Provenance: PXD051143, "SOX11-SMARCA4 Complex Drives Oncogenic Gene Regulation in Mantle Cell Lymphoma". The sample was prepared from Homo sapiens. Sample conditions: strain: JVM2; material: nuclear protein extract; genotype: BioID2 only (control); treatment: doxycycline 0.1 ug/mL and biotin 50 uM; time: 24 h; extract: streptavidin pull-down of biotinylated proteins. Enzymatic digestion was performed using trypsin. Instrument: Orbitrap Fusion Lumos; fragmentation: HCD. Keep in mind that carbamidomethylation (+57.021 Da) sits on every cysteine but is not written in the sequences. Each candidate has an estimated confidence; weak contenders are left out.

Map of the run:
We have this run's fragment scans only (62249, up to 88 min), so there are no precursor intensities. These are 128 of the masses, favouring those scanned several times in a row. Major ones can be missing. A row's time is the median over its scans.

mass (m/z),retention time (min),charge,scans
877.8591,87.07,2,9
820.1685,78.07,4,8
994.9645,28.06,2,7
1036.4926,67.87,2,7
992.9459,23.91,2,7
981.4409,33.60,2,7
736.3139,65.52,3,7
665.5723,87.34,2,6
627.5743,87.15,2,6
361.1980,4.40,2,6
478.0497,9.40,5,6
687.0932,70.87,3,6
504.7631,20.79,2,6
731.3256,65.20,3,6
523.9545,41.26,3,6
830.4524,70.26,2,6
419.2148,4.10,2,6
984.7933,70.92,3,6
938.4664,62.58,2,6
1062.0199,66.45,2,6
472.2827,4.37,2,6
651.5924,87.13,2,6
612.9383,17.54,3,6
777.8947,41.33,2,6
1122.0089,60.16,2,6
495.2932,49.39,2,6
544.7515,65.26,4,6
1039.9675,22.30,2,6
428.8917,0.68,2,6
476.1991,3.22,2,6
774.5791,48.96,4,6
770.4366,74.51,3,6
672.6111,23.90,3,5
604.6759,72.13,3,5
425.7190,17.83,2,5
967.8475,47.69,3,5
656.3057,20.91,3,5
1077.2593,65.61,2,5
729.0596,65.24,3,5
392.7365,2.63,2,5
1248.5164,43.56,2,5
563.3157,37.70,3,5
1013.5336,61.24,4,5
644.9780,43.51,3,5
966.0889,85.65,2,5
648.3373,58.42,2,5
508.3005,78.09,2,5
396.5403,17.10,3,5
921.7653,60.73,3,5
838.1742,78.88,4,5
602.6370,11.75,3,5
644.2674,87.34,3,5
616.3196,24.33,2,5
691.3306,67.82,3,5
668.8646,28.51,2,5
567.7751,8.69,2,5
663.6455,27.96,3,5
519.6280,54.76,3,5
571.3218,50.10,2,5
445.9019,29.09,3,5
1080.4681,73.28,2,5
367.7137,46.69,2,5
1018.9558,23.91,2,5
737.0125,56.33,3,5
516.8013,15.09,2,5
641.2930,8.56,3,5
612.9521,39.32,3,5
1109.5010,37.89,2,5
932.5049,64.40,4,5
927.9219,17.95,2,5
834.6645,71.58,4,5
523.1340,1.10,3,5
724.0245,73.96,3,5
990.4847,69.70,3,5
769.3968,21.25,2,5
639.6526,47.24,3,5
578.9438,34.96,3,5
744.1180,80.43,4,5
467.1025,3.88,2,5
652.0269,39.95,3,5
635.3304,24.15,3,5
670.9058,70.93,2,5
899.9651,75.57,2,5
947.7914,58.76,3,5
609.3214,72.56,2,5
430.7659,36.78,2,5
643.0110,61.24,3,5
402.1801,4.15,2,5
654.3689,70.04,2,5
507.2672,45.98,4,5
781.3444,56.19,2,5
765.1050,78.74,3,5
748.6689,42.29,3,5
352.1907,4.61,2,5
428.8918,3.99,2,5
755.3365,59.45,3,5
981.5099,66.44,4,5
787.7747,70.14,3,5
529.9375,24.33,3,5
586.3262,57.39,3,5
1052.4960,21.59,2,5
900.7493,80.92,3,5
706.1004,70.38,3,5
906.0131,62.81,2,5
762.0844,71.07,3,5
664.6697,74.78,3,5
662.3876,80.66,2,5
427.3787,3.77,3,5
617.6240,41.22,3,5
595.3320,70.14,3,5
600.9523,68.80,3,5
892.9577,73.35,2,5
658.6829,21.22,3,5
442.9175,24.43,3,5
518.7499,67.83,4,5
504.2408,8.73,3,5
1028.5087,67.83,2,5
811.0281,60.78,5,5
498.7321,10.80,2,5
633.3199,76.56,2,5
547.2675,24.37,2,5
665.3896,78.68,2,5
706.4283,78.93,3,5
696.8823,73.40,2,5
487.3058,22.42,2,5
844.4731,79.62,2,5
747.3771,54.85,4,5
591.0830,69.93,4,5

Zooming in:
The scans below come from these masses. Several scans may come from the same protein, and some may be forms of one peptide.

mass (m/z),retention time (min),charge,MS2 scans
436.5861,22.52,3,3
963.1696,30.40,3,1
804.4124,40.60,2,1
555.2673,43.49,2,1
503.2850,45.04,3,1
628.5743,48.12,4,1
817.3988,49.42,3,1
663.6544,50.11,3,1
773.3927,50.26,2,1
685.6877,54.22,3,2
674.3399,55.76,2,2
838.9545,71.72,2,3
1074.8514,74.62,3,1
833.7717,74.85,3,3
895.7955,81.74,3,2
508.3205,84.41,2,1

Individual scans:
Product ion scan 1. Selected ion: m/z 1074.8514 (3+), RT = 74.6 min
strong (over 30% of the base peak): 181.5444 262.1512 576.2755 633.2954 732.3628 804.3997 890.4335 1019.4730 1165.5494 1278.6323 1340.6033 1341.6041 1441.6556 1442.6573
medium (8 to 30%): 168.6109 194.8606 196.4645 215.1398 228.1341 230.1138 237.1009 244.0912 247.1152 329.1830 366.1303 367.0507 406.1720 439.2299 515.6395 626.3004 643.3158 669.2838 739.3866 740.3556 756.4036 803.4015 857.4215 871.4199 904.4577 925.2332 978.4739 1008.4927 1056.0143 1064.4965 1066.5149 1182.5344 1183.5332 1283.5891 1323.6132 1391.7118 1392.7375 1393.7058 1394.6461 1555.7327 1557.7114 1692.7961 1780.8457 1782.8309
Assignment: not identified

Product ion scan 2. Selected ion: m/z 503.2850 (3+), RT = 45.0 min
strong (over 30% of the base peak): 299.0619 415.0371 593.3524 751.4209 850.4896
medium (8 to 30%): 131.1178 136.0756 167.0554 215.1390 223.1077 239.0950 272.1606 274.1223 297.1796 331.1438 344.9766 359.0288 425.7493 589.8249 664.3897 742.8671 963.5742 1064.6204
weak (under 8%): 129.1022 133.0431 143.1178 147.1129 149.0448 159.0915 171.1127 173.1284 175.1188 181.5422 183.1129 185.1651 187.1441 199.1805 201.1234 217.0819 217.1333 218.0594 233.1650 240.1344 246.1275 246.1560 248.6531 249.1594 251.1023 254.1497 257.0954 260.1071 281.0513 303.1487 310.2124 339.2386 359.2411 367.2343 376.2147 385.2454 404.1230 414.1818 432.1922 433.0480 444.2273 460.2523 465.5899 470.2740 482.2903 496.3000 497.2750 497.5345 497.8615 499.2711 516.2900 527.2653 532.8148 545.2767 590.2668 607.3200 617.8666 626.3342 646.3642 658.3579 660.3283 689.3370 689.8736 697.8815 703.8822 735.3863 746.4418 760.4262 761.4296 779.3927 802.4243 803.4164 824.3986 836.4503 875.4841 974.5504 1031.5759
Assignment: ICGLTLVSAPHLAR
P(correct): 99%
Protein: General transcription factor IIH subunit 2-like protein (GTF2H2C, Q6P1K8) (or a close relative)
Ion assignments:
immonium C(cam): 133.0431
y1: 175.1188
a2: 246.1275
y2: 246.1560
y4++: 248.6531
internal GLT-H2O: 254.1497
internal GLT: 272.1606
b2: 274.1223
y5++: 297.1796
a3: 303.1487
b3: 331.1438
y3: 359.2411
y7++: 376.2147
internal GLTL: 385.2454
y8++: 425.7493
internal CGLT: 432.1922
b4: 444.2273
y13+++: 465.5899
y9++: 482.2903
y4: 496.3000
b5-H2O: 527.2653
y10++: 532.8148
b5: 545.2767
y5: 593.3524
y12++: 617.8666
b6: 658.3579
y6: 664.3897
y13++: 697.8815
y7: 751.4209
y8: 850.4896
y9: 963.5742
y10: 1064.6204
Likely interfering peptide: TDIFGVEETAIGKK, 3+, precursor 503.27. Ions: y1 147.1129, b2 217.0819, y7 746.4418, y8 875.4841, y9 974.5504, y10 1031.5759

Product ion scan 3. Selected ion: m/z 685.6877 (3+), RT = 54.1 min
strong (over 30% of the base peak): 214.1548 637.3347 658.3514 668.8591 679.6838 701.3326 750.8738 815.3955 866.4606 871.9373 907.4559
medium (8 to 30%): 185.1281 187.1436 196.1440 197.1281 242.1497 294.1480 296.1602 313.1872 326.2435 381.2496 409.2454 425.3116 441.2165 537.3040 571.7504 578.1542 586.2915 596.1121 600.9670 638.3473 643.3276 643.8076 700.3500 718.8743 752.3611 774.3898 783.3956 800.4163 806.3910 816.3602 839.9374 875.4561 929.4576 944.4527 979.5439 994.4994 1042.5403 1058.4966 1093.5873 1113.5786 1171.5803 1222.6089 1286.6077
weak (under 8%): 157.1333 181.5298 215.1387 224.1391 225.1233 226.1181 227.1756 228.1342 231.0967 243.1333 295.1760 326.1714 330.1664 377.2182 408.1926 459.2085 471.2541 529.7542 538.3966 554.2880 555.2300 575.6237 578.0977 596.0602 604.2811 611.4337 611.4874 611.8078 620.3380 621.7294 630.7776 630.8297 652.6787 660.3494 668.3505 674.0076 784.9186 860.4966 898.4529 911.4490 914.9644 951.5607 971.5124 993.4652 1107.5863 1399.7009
Assignment: QLALETIDINKDPYFM[+15.9949]K
P(correct): 99%
Protein: Splicing factor 3A subunit 2 (SF3A2, Q15428)
Ion assignments:
internal LA-CO: 157.1333
internal LA: 185.1281
internal TI-CO: 187.1436
internal TI-H2O: 197.1281
a2: 214.1548
internal TI: 215.1387
b2-H2O: 224.1391
b2-NH3: 225.1233
internal IN: 228.1342
internal ET: 231.0967
b2: 242.1497
internal LE: 243.1333
y2: 294.1480
b3-H2O: 295.1760
b3-NH3: 296.1602
b3: 313.1872
internal TID: 330.1664
y3-CH4SO: 377.2182
internal PYF: 408.1926
b4-NH3: 409.2454
y3: 441.2165
internal ETID: 459.2085
internal DINK: 471.2541
y8++: 529.7542
b5-H2O: 537.3040
internal PYFM[+15.9949]: 555.2300
y9++: 586.2915
y4: 604.2811
y10-CH4SO++: 611.8078
y5-CH4SO: 637.3347
b6-H2O: 638.3473
y10++: 643.8076
y11-CH4SO++: 668.3505
b12-H2O++: 668.8591
precursor-H2O+++: 679.6838
y11++: 700.3500
y5: 701.3326
y12-CH4SO++: 718.8743
y12++: 750.8738
y6-CH4SO: 752.3611
y13-CH4SO++: 783.3956
y13-H2O++: 806.3910
y13++: 815.3955
y6: 816.3602
y14-CH4SO++: 839.9374
b8-H2O: 866.4606
y14++: 871.9373
y15-CH4SO++: 875.4561
y15-H2O++: 898.4529
y15++: 907.4559
y7: 944.4527
b9-H2O: 979.5439
y8-CH4SO: 994.4994
y8: 1058.4966
b10-H2O: 1093.5873
y9-CH4SO: 1107.5863
y9: 1171.5803
y10-CH4SO: 1222.6089
y10: 1286.6077
y11: 1399.7009

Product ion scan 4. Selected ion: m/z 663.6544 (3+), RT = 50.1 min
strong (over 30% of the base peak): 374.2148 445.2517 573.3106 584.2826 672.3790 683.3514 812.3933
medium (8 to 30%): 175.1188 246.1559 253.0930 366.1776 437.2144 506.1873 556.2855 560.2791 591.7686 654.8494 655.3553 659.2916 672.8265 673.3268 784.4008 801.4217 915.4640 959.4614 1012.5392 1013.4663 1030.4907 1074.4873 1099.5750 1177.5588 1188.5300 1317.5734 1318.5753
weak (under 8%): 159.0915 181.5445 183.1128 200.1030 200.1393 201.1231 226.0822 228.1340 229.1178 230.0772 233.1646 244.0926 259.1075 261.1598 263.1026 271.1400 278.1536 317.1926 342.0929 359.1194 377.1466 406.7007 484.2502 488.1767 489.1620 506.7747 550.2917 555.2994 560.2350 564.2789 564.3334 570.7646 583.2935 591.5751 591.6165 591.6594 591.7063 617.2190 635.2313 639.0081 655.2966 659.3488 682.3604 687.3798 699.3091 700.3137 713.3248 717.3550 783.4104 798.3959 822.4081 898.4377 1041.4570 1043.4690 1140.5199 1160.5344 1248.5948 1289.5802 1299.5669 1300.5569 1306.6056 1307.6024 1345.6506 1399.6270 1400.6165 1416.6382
Assignment: HDIAFVEFDNEVQAGAAR
P(correct): 99%
Protein: U1 small nuclear ribonucleoprotein A (SNRPA, P09012)
Ion assignments:
y1: 175.1188
internal QA: 200.1030
internal VQ-CO: 200.1393
internal DI-CO: 201.1231
internal NE-H2O: 226.0822
internal VQ: 228.1340
internal DI: 229.1178
internal DN: 230.0772
internal NE: 244.0926
y2: 246.1559
b2: 253.0930
internal FD: 263.1026
internal AGAA: 271.1400
y3: 317.1926
internal DNE: 359.1194
b3: 366.1776
y4: 374.2148
internal FDN: 377.1466
b7++: 406.7007
b4: 437.2144
y5: 445.2517
internal EFDN: 506.1873
y6-NH3: 556.2855
y6: 573.3106
b5: 584.2826
y7-NH3: 655.3553
b11++: 659.2916
y7: 672.3790
b6: 683.3514
b12-NH3++: 700.3137
y8-H2O: 783.4104
y8-NH3: 784.4008
y8: 801.4217
b7: 812.3933
y9-NH3: 898.4377
y9: 915.4640
b8: 959.4614
y10-NH3: 1013.4663
y10: 1030.4907
b9: 1074.4873
y11-NH3: 1160.5344
y11: 1177.5588
b10: 1188.5300
y12-NH3: 1289.5802
b11-H2O: 1299.5669
b11-NH3: 1300.5569
y12: 1306.6056
y12 13C: 1307.6024
b11: 1317.5734
b11 13C: 1318.5753
b12-NH3: 1399.6270
b12: 1416.6382

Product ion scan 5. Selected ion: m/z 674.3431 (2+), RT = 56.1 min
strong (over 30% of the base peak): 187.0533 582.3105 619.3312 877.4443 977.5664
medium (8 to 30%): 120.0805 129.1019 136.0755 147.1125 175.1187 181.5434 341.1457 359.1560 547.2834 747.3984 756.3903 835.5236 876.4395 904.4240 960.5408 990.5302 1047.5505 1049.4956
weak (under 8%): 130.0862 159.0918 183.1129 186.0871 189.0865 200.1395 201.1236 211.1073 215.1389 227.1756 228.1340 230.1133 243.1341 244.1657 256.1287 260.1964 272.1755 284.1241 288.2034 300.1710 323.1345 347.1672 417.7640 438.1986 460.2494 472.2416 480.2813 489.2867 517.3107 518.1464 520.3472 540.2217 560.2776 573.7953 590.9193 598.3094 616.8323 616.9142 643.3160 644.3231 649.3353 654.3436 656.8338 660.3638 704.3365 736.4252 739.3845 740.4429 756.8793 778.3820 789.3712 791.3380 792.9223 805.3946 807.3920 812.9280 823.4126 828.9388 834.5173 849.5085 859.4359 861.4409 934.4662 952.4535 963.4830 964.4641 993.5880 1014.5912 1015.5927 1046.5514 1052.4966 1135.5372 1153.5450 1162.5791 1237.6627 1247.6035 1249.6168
Assignment: [+42.0106]-GTTGLESLSLGDR
P(correct): 90%
Protein: Methyl-CpG-binding domain protein 4 (MBD4, O95243)
Ion assignments:
y1: 175.1187
b3-H2O: 284.1241
b4-H2O: 341.1457
y3: 347.1672
b4: 359.1560
y4: 460.2494
b5: 472.2416
y5: 547.2834
y6: 660.3638
y7: 747.3984
y8: 876.4395
y10: 1046.5514

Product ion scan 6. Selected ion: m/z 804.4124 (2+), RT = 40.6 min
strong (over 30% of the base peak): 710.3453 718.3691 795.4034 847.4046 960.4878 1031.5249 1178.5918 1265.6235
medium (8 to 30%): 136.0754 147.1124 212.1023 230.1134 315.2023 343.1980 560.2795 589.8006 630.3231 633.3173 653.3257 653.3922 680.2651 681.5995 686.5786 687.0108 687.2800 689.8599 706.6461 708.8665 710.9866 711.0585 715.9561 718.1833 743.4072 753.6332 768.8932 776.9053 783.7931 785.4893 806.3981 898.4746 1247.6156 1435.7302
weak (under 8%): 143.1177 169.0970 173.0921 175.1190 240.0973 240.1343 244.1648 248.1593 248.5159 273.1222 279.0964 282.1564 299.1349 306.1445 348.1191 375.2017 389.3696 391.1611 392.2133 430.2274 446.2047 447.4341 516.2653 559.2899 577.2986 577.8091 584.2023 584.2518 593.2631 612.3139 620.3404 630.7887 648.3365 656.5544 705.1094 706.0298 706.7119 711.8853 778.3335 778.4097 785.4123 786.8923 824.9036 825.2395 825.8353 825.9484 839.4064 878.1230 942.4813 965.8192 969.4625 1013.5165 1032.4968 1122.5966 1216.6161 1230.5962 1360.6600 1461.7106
Assignment: ATGISFAIHGNFSGTK
P(correct): 99%
Protein: Splicing factor 3B subunit 3 (SF3B3, Q15393)
Ion assignments:
y1: 147.1124
b2: 173.0921
b3-H2O: 212.1023
b3: 230.1134
y2: 248.1593
internal SFA: 306.1445
a4: 315.2023
b4: 343.1980
y4: 392.2133
b5: 430.2274
y10++: 516.2653
b6-H2O: 559.2899
b6: 577.2986
y11++: 589.8006
a7: 620.3404
b7-H2O: 630.3231
y12++: 633.3173
b7: 648.3365
y6: 653.3257
y13++: 689.8599
y7: 710.3453
y14++: 718.3691
b8-H2O: 743.4072
y15++: 768.8932
precursor-H2O++: 795.4034
y8: 847.4046
b9: 898.4746
y9-H2O: 942.4813
y9: 960.4878
y10-H2O: 1013.5165
y10: 1031.5249
y11: 1178.5918
b12: 1216.6161
y12-H2O: 1247.6156
y12: 1265.6235
b14: 1360.6600
y14: 1435.7302
b15: 1461.7106

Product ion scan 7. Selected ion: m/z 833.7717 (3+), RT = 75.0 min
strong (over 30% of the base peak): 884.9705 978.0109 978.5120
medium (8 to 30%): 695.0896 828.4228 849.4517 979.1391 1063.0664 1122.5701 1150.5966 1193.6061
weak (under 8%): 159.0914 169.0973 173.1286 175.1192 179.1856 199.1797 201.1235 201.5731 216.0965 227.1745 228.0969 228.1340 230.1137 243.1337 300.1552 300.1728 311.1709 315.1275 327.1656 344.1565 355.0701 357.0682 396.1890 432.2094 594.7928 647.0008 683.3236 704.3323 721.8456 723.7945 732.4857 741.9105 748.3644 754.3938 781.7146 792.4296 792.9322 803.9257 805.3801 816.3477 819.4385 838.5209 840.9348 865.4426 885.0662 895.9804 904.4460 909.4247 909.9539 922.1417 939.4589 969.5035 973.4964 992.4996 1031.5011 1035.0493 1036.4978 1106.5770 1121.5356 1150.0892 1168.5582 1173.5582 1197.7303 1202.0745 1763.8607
Assignment: LSSSGIWANTSPEAELFPALRPR
P(correct): 99%
Protein: Tripartite motif-containing protein 26 (TRIM26, Q12899)
Ion assignments:
immonium W: 159.0914
a2: 173.1286
y1: 175.1192
b2: 201.1235
b5: 432.2094
y13++: 741.9105
y14++: 792.4296
y14++ 13C: 792.9322
y15-NH3++: 840.9348
y15++: 849.4517
y16++: 884.9705
y17-NH3++: 969.5035
y17++: 978.0109
y17++ 13C: 978.5120
y19++: 1063.0664
y20++: 1106.5770
y21++: 1150.0892
y21++ 13C: 1150.5966
y22++: 1193.6061

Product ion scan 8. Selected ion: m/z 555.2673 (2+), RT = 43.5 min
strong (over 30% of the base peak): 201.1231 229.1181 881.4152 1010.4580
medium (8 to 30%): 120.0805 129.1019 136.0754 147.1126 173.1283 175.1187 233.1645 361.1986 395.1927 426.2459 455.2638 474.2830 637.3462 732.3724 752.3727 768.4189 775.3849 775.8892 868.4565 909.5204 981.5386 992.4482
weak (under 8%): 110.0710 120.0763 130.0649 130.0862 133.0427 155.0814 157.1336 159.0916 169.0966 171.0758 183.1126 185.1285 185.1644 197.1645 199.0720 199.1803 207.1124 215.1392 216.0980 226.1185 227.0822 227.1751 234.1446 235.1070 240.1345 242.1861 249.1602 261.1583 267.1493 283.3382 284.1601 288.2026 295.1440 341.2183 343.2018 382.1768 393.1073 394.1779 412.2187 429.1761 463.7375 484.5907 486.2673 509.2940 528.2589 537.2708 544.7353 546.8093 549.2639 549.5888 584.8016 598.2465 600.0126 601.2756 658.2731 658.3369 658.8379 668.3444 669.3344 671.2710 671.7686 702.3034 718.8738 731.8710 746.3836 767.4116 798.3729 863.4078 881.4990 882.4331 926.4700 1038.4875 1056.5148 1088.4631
Assignment: VEEDYLWR
P(correct): 99%
Protein: Zinc finger MYM-type protein 2 (ZMYM2, Q9UBW7)
Ion assignments:
immonium Y: 136.0754
immonium W: 159.0916
y1: 175.1187
a2: 201.1231
b2: 229.1181
y2: 361.1986
y3: 474.2830
y4: 637.3462
y5: 752.3727
y6-H2O: 863.4078
y6: 881.4152
y7-H2O: 992.4482
y7: 1010.4580

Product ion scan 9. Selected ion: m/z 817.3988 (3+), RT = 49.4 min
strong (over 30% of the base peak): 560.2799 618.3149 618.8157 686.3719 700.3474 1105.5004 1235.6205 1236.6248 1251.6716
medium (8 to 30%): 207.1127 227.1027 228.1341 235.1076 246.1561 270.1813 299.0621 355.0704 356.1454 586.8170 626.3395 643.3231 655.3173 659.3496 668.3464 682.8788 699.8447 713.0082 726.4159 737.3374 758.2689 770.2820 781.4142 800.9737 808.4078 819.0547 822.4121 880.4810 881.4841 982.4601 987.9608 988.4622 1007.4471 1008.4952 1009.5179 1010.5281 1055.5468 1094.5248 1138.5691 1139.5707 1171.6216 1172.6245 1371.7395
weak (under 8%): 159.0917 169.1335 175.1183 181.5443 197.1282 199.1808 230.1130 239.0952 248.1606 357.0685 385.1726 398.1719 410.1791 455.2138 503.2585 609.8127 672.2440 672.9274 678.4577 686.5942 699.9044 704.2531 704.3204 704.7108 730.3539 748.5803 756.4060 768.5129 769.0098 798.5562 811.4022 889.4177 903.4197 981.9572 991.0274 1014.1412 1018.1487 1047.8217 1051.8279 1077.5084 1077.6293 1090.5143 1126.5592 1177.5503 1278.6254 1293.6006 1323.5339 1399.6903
Assignment: no confident match
Some peaks fit a peptide that may have been co-isolated: SFYPEEVSSM[+15.9949]VLTK, 2+, precursor 816.90. Ions: b2 235.1076, y2 248.1606, b3 398.1719, y7 781.4142, y8 880.4810, y9 1009.5179, y10 1138.5691, y11 1235.6205

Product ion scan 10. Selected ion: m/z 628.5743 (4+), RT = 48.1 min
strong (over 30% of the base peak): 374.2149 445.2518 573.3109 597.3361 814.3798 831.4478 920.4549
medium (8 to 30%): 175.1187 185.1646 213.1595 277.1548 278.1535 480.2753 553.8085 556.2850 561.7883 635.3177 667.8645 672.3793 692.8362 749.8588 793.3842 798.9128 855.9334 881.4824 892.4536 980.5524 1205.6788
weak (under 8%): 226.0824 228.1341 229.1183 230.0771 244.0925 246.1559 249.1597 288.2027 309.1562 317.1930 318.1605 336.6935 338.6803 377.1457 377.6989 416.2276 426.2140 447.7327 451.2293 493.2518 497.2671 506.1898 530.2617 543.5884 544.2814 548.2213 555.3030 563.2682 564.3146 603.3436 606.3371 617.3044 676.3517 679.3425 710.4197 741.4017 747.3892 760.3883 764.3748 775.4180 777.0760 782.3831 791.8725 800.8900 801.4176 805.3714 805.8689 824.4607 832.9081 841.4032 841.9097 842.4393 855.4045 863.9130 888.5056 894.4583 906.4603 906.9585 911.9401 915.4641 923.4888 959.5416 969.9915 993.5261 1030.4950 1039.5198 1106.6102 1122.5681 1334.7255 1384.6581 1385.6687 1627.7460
Compared with scan 4, the neutral mass is about 522.33 Da heavier. Recurring here: that scan's y3, y4, y5, y6, y7, y8, y9 and y10. Moved by the same mass: scan 4's b2 to 775.4180 (b7 here), b3 to 888.5056 (b8 here), b4 to 959.5416 (b9 here), b5 to 1106.6102 (b10 here), b6 to 1205.6788 (b11 here).
Assignment: LVPGRHDIAFVEFDNEVQAGAAR
P(correct): 99%
Protein: U1 small nuclear ribonucleoprotein A (SNRPA, P09012)
Ion assignments:
y1: 175.1187
a2: 185.1646
b2: 213.1595
internal NE-H2O: 226.0824
internal VQ: 228.1341
internal DI: 229.1183
internal DN: 230.0771
internal NE: 244.0925
y2: 246.1559
y3: 317.1930
y7++: 336.6935
y4: 374.2149
internal FDN: 377.1457
y5: 445.2518
b9++: 480.2753
internal EFDN: 506.1898
b10++: 553.8085
y6-NH3: 556.2850
internal PGRHD: 563.2682
y6: 573.3109
b11++: 603.3436
b12++: 667.8645
y7: 672.3793
internal PGRHDI: 676.3517
b13++: 741.4017
b7: 775.4180
b14++: 798.9128
y8: 801.4176
b15++: 855.9334
b8: 888.5056
b16-NH3++: 911.9401
y9: 915.4641
b16++: 920.4549
b9: 959.5416
b17++: 969.9915
y10: 1030.4950
b10: 1106.6102
b11: 1205.6788
b12: 1334.7255

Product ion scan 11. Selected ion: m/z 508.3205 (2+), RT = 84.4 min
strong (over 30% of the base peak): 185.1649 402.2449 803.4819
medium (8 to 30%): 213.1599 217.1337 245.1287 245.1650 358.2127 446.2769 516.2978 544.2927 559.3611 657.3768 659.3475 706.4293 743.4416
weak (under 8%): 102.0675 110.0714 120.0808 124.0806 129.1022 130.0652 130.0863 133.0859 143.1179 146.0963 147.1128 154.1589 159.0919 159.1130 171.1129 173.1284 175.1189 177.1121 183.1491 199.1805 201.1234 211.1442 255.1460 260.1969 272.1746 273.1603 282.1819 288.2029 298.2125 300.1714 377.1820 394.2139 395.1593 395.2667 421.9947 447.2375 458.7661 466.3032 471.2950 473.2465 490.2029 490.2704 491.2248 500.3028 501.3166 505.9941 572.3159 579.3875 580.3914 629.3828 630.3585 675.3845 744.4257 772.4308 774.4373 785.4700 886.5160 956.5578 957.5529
Assignment: LVPFLWLK
P(correct): 99%
Protein: Tripartite motif-containing protein 26 (TRIM26, Q12899)
Ion assignments:
immonium F: 120.0808
y1-H2O: 129.1022
y1-NH3: 130.0863
y1: 147.1128
immonium W: 159.0919
a2: 185.1649
b2: 213.1599
internal PF-CO: 217.1337
internal PF: 245.1287
y2: 260.1969
internal LW-CO: 272.1746
internal LW: 300.1714
internal PFL: 358.2127
y6++: 402.2449
y3: 446.2769
internal FLW: 447.2375
internal PFLW: 544.2927
y4: 559.3611
internal PFLWL: 657.3768
y5: 706.4293
y6: 803.4819

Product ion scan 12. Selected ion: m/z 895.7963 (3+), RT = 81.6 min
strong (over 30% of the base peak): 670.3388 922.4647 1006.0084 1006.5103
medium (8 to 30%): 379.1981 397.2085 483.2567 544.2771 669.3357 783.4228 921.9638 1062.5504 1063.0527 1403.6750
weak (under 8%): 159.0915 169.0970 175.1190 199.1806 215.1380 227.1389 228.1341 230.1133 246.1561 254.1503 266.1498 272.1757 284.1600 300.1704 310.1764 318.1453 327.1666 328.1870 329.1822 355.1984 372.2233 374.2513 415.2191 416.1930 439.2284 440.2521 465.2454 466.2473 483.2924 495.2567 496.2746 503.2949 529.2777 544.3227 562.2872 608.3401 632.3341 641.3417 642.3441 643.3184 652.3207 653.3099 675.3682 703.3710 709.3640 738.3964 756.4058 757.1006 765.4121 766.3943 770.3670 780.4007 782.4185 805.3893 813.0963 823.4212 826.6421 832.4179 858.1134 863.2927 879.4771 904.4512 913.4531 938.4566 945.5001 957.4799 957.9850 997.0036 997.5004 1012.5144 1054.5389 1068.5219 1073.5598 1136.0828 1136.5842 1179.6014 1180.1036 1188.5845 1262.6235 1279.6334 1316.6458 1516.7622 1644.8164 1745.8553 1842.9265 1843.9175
Assignment: [+42.0106]-ALTSFLPAPTQLSQDQLEAEEKAR
P(correct): 99%
Protein: SNW domain-containing protein 1 (SNW1, Q13573)
Ion assignments:
y1: 175.1190
b2: 227.1389
y2: 246.1561
internal PAP: 266.1498
b3-H2O: 310.1764
internal PTQ: 327.1666
b3: 328.1870
internal QLS: 329.1822
y3: 374.2513
b4-H2O: 397.2085
b4: 415.2191
internal PTQL: 440.2521
internal PAPTQ: 495.2567
y4: 503.2949
b5-H2O: 544.2771
b5: 562.2872
internal PAPTQL: 608.3401
y5: 632.3341
b6: 675.3682
y6: 703.3710
y7: 832.4179
y23+++: 858.1134
y16-NH3++: 913.4531
y16++: 921.9638
y16++ 13C: 922.4647
y8: 945.5001
y17++: 957.4799
y17++ 13C: 957.9850
y18-H2O++: 997.0036
y18-NH3++: 997.5004
y18++: 1006.0084
y18++ 13C: 1006.5103
y19++: 1062.5504
y19++ 13C: 1063.0527
y9: 1073.5598
y20++: 1136.0828
y21++: 1179.6014
y21++ 13C: 1180.1036
y10: 1188.5845
y11: 1316.6458
y12: 1403.6750
y13: 1516.7622
y14: 1644.8164
y15: 1745.8553
y16: 1842.9265
y16 13C: 1843.9175

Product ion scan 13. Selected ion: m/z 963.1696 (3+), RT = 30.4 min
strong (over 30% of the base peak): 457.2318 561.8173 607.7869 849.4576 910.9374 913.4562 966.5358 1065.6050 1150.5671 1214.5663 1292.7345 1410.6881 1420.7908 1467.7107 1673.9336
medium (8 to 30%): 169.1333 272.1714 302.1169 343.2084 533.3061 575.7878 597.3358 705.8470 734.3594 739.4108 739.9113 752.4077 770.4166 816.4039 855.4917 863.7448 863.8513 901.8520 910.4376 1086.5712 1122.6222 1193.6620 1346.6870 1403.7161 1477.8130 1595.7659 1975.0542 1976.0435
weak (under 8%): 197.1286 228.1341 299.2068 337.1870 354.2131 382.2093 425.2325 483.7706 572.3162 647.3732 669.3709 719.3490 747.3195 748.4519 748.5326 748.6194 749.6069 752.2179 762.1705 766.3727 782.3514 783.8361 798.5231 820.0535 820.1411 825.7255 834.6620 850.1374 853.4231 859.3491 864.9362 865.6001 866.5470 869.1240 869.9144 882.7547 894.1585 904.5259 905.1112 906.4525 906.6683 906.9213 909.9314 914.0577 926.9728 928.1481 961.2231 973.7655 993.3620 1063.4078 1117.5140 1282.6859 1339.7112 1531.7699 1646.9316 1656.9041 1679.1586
Assignment: KAVQGGGATPVVGAVQGPVPGM[+15.9949]PPM[+15.9949]TQAPR
P(correct): 99%
Protein: U1 small nuclear ribonucleoprotein A (SNRPA, P09012)
Ion assignments:
internal PV-CO: 169.1333
internal PV: 197.1286
internal VQ: 228.1341
y2: 272.1714
b3: 299.2068
internal PGM[+15.9949]: 302.1169
y3: 343.2084
internal VQGP: 382.2093
b10-H2O++: 425.2325
y8++: 457.2318
b11++: 483.7706
b12++: 533.3061
b13++: 561.8173
y5: 572.3162
y11-CH4SO++: 575.7878
b14++: 597.3358
y11++: 607.7869
b8: 669.3709
y13++: 705.8470
y6: 719.3490
y14++: 734.3594
b17++: 739.4108
b17++ 13C: 739.9113
b9-H2O: 752.4077
b9: 770.4166
y7: 816.4039
b10-H2O: 849.4576
y8: 913.4562
b11: 966.5358
b12: 1065.6050
y10: 1117.5140
b13: 1122.6222
y11-CH4SO: 1150.5671
b14: 1193.6620
y11: 1214.5663
b15: 1292.7345
y13-CH4SO: 1346.6870
y14-CH4SO: 1403.7161
y13: 1410.6881
b16: 1420.7908
y14: 1467.7107
b17: 1477.8130
y15-CH4SO: 1531.7699
y15: 1595.7659
b19-NH3: 1656.9041
b19: 1673.9336
b22: 1975.0542
b22 13C: 1976.0435

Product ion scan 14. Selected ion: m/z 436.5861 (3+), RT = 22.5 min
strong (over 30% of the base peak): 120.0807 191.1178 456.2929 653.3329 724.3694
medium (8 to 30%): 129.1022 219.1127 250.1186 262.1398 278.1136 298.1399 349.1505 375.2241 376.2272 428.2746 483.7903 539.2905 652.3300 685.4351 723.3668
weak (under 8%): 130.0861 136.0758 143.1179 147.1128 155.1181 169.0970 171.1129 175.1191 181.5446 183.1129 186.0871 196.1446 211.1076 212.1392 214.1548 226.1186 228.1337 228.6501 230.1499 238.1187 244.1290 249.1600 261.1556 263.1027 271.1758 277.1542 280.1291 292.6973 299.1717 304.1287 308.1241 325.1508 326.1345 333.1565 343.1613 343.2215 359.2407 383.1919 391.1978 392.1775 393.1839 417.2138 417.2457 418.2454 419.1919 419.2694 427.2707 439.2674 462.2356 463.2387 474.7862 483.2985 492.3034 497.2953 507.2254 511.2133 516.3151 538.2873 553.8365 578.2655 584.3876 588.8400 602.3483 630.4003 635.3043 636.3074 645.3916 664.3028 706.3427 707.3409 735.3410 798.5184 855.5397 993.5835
Assignment: APGESPKGKAPLR
P(correct): 85%
Close rivals: APGESPKGKPALR (confidence 5%)
The order of two neighbouring residues is in doubt.
Protein: Alpha-protein kinase 3 (ALPK3, Q96L96)
Ion assignments (top candidate):
b2: 169.0970
y1: 175.1191
b3: 226.1186
y4++: 228.6501
y2-NH3: 271.1758
y5++: 292.6973
y4-NH3: 439.2674
y4: 456.2929
y5: 584.3876
b8-NH3: 707.3409
b8: 724.3694
Likely interfering peptide: FANYIDK, 2+, precursor 435.72. Ions: y1 147.1128, b2 219.1127, y2 262.1398, b3 333.1565, y3 375.2241, y4 538.2873, y5 652.3300, y6 723.3668

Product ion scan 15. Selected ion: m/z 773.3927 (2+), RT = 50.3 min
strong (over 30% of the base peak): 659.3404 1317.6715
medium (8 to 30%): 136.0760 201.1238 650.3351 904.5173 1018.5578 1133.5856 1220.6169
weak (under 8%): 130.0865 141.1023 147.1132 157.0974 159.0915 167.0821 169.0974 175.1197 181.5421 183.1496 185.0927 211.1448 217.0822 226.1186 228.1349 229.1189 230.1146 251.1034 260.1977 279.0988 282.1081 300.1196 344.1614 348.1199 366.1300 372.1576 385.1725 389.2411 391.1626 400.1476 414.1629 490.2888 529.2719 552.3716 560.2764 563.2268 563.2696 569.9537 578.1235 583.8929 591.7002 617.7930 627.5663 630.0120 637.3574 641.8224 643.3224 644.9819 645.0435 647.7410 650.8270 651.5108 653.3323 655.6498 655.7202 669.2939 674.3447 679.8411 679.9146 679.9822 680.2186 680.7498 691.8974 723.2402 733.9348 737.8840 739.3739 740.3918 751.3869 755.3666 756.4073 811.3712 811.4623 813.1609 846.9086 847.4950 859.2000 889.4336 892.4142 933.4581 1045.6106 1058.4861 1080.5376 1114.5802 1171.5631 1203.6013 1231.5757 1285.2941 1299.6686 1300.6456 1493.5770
Assignment: VEPSDNGPLFTELK
P(correct): 99%
Protein: Serine/threonine-protein kinase VRK1 (VRK1, Q99986)
Ion assignments:
y1-NH3: 130.0865
y1: 147.1132
internal PS-CO: 157.0974
internal PS-H2O: 167.0821
internal PL-CO: 183.1496
internal PS: 185.0927
a2: 201.1238
internal PL: 211.1448
b2: 229.1189
y2: 260.1977
internal PSD-H2O: 282.1081
internal PSD: 300.1196
y3: 389.2411
internal PSDN: 414.1629
y4: 490.2888
y5: 637.3574
y12-H2O++: 650.3351
y12-NH3++: 650.8270
y12++: 659.3404
y7: 847.4950
b9-NH3: 892.4142
y8: 904.5173
y9: 1018.5578
y10: 1133.5856
y11-NH3: 1203.6013
y11: 1220.6169
y12-H2O: 1299.6686
y12-NH3: 1300.6456
y12: 1317.6715

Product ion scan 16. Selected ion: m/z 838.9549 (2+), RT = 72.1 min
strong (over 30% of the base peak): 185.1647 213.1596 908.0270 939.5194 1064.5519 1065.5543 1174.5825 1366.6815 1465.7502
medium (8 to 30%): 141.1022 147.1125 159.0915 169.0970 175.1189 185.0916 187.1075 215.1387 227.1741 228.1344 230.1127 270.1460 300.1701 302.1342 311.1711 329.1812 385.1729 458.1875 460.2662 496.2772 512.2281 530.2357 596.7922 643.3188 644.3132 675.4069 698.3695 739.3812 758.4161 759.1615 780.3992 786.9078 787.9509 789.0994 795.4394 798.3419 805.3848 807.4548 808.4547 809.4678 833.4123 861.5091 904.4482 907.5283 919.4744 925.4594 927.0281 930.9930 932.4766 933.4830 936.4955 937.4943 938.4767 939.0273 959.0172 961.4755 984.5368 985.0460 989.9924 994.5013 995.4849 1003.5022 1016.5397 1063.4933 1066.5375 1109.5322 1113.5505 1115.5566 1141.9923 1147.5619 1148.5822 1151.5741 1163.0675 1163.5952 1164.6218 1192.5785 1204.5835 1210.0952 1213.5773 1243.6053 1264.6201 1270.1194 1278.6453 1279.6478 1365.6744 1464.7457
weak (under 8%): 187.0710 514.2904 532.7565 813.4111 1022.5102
Assignment: VIVSDVQESFIWVR
P(correct): 99%
Protein: Splicing factor 3B subunit 3 (SF3B3, Q15393)
Ion assignments:
immonium W: 159.0915
y1: 175.1189
a2: 185.1647
b2: 213.1596
y3: 460.2662
b5-H2O: 496.2772
b5: 514.2904
y6: 807.4548
y7-NH3: 919.4744
y7: 936.4955
y7 13C: 937.4943
y8: 1064.5519
y10: 1278.6453
y11: 1365.6744
y12: 1464.7457

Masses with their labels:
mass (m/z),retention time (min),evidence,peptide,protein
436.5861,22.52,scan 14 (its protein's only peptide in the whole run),APGESPKGKAPLR,ALPK3 (rests on one peptide)
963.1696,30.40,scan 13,KAVQGGGATPVVGAVQGPVPGM[+15.9949]PPM[+15.9949]TQAPR,SNRPA
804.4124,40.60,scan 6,ATGISFAIHGNFSGTK,SF3B3
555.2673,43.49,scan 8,VEEDYLWR,ZMYM2
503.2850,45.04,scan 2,ICGLTLVSAPHLAR,GTF2H2C (or a close relative)
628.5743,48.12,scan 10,LVPGRHDIAFVEFDNEVQAGAAR,SNRPA
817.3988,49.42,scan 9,unknown,-
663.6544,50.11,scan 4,HDIAFVEFDNEVQAGAAR,SNRPA
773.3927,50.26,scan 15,VEPSDNGPLFTELK,VRK1
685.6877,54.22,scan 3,QLALETIDINKDPYFM[+15.9949]K,SF3A2
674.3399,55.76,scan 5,[+42.0106]-GTTGLESLSLGDR,MBD4
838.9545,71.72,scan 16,VIVSDVQESFIWVR,SF3B3
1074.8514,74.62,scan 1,unknown,-
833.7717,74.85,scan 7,LSSSGIWANTSPEAELFPALRPR,TRIM26
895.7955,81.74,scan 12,[+42.0106]-ALTSFLPAPTQLSQDQLEAEEKAR,SNW1
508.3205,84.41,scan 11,LVPFLWLK,TRIM26

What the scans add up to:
- Scans 4, 10 and 13: 3 peptides of U1 small nuclear ribonucleoprotein A (SNRPA, P09012). These scans cover residues 123-152 and 239-261 of its 282 residues.
- Scans 6 and 16: 2 peptides of Splicing factor 3B subunit 3 (SF3B3, Q15393). These scans cover residues 11-26 and 1000-1013 of its 1217 residues.
- Scans 7 and 11: 2 peptides of Tripartite motif-containing protein 26 (TRIM26, Q12899). These scans cover residues 465-487 and 522-529 of its 539 residues.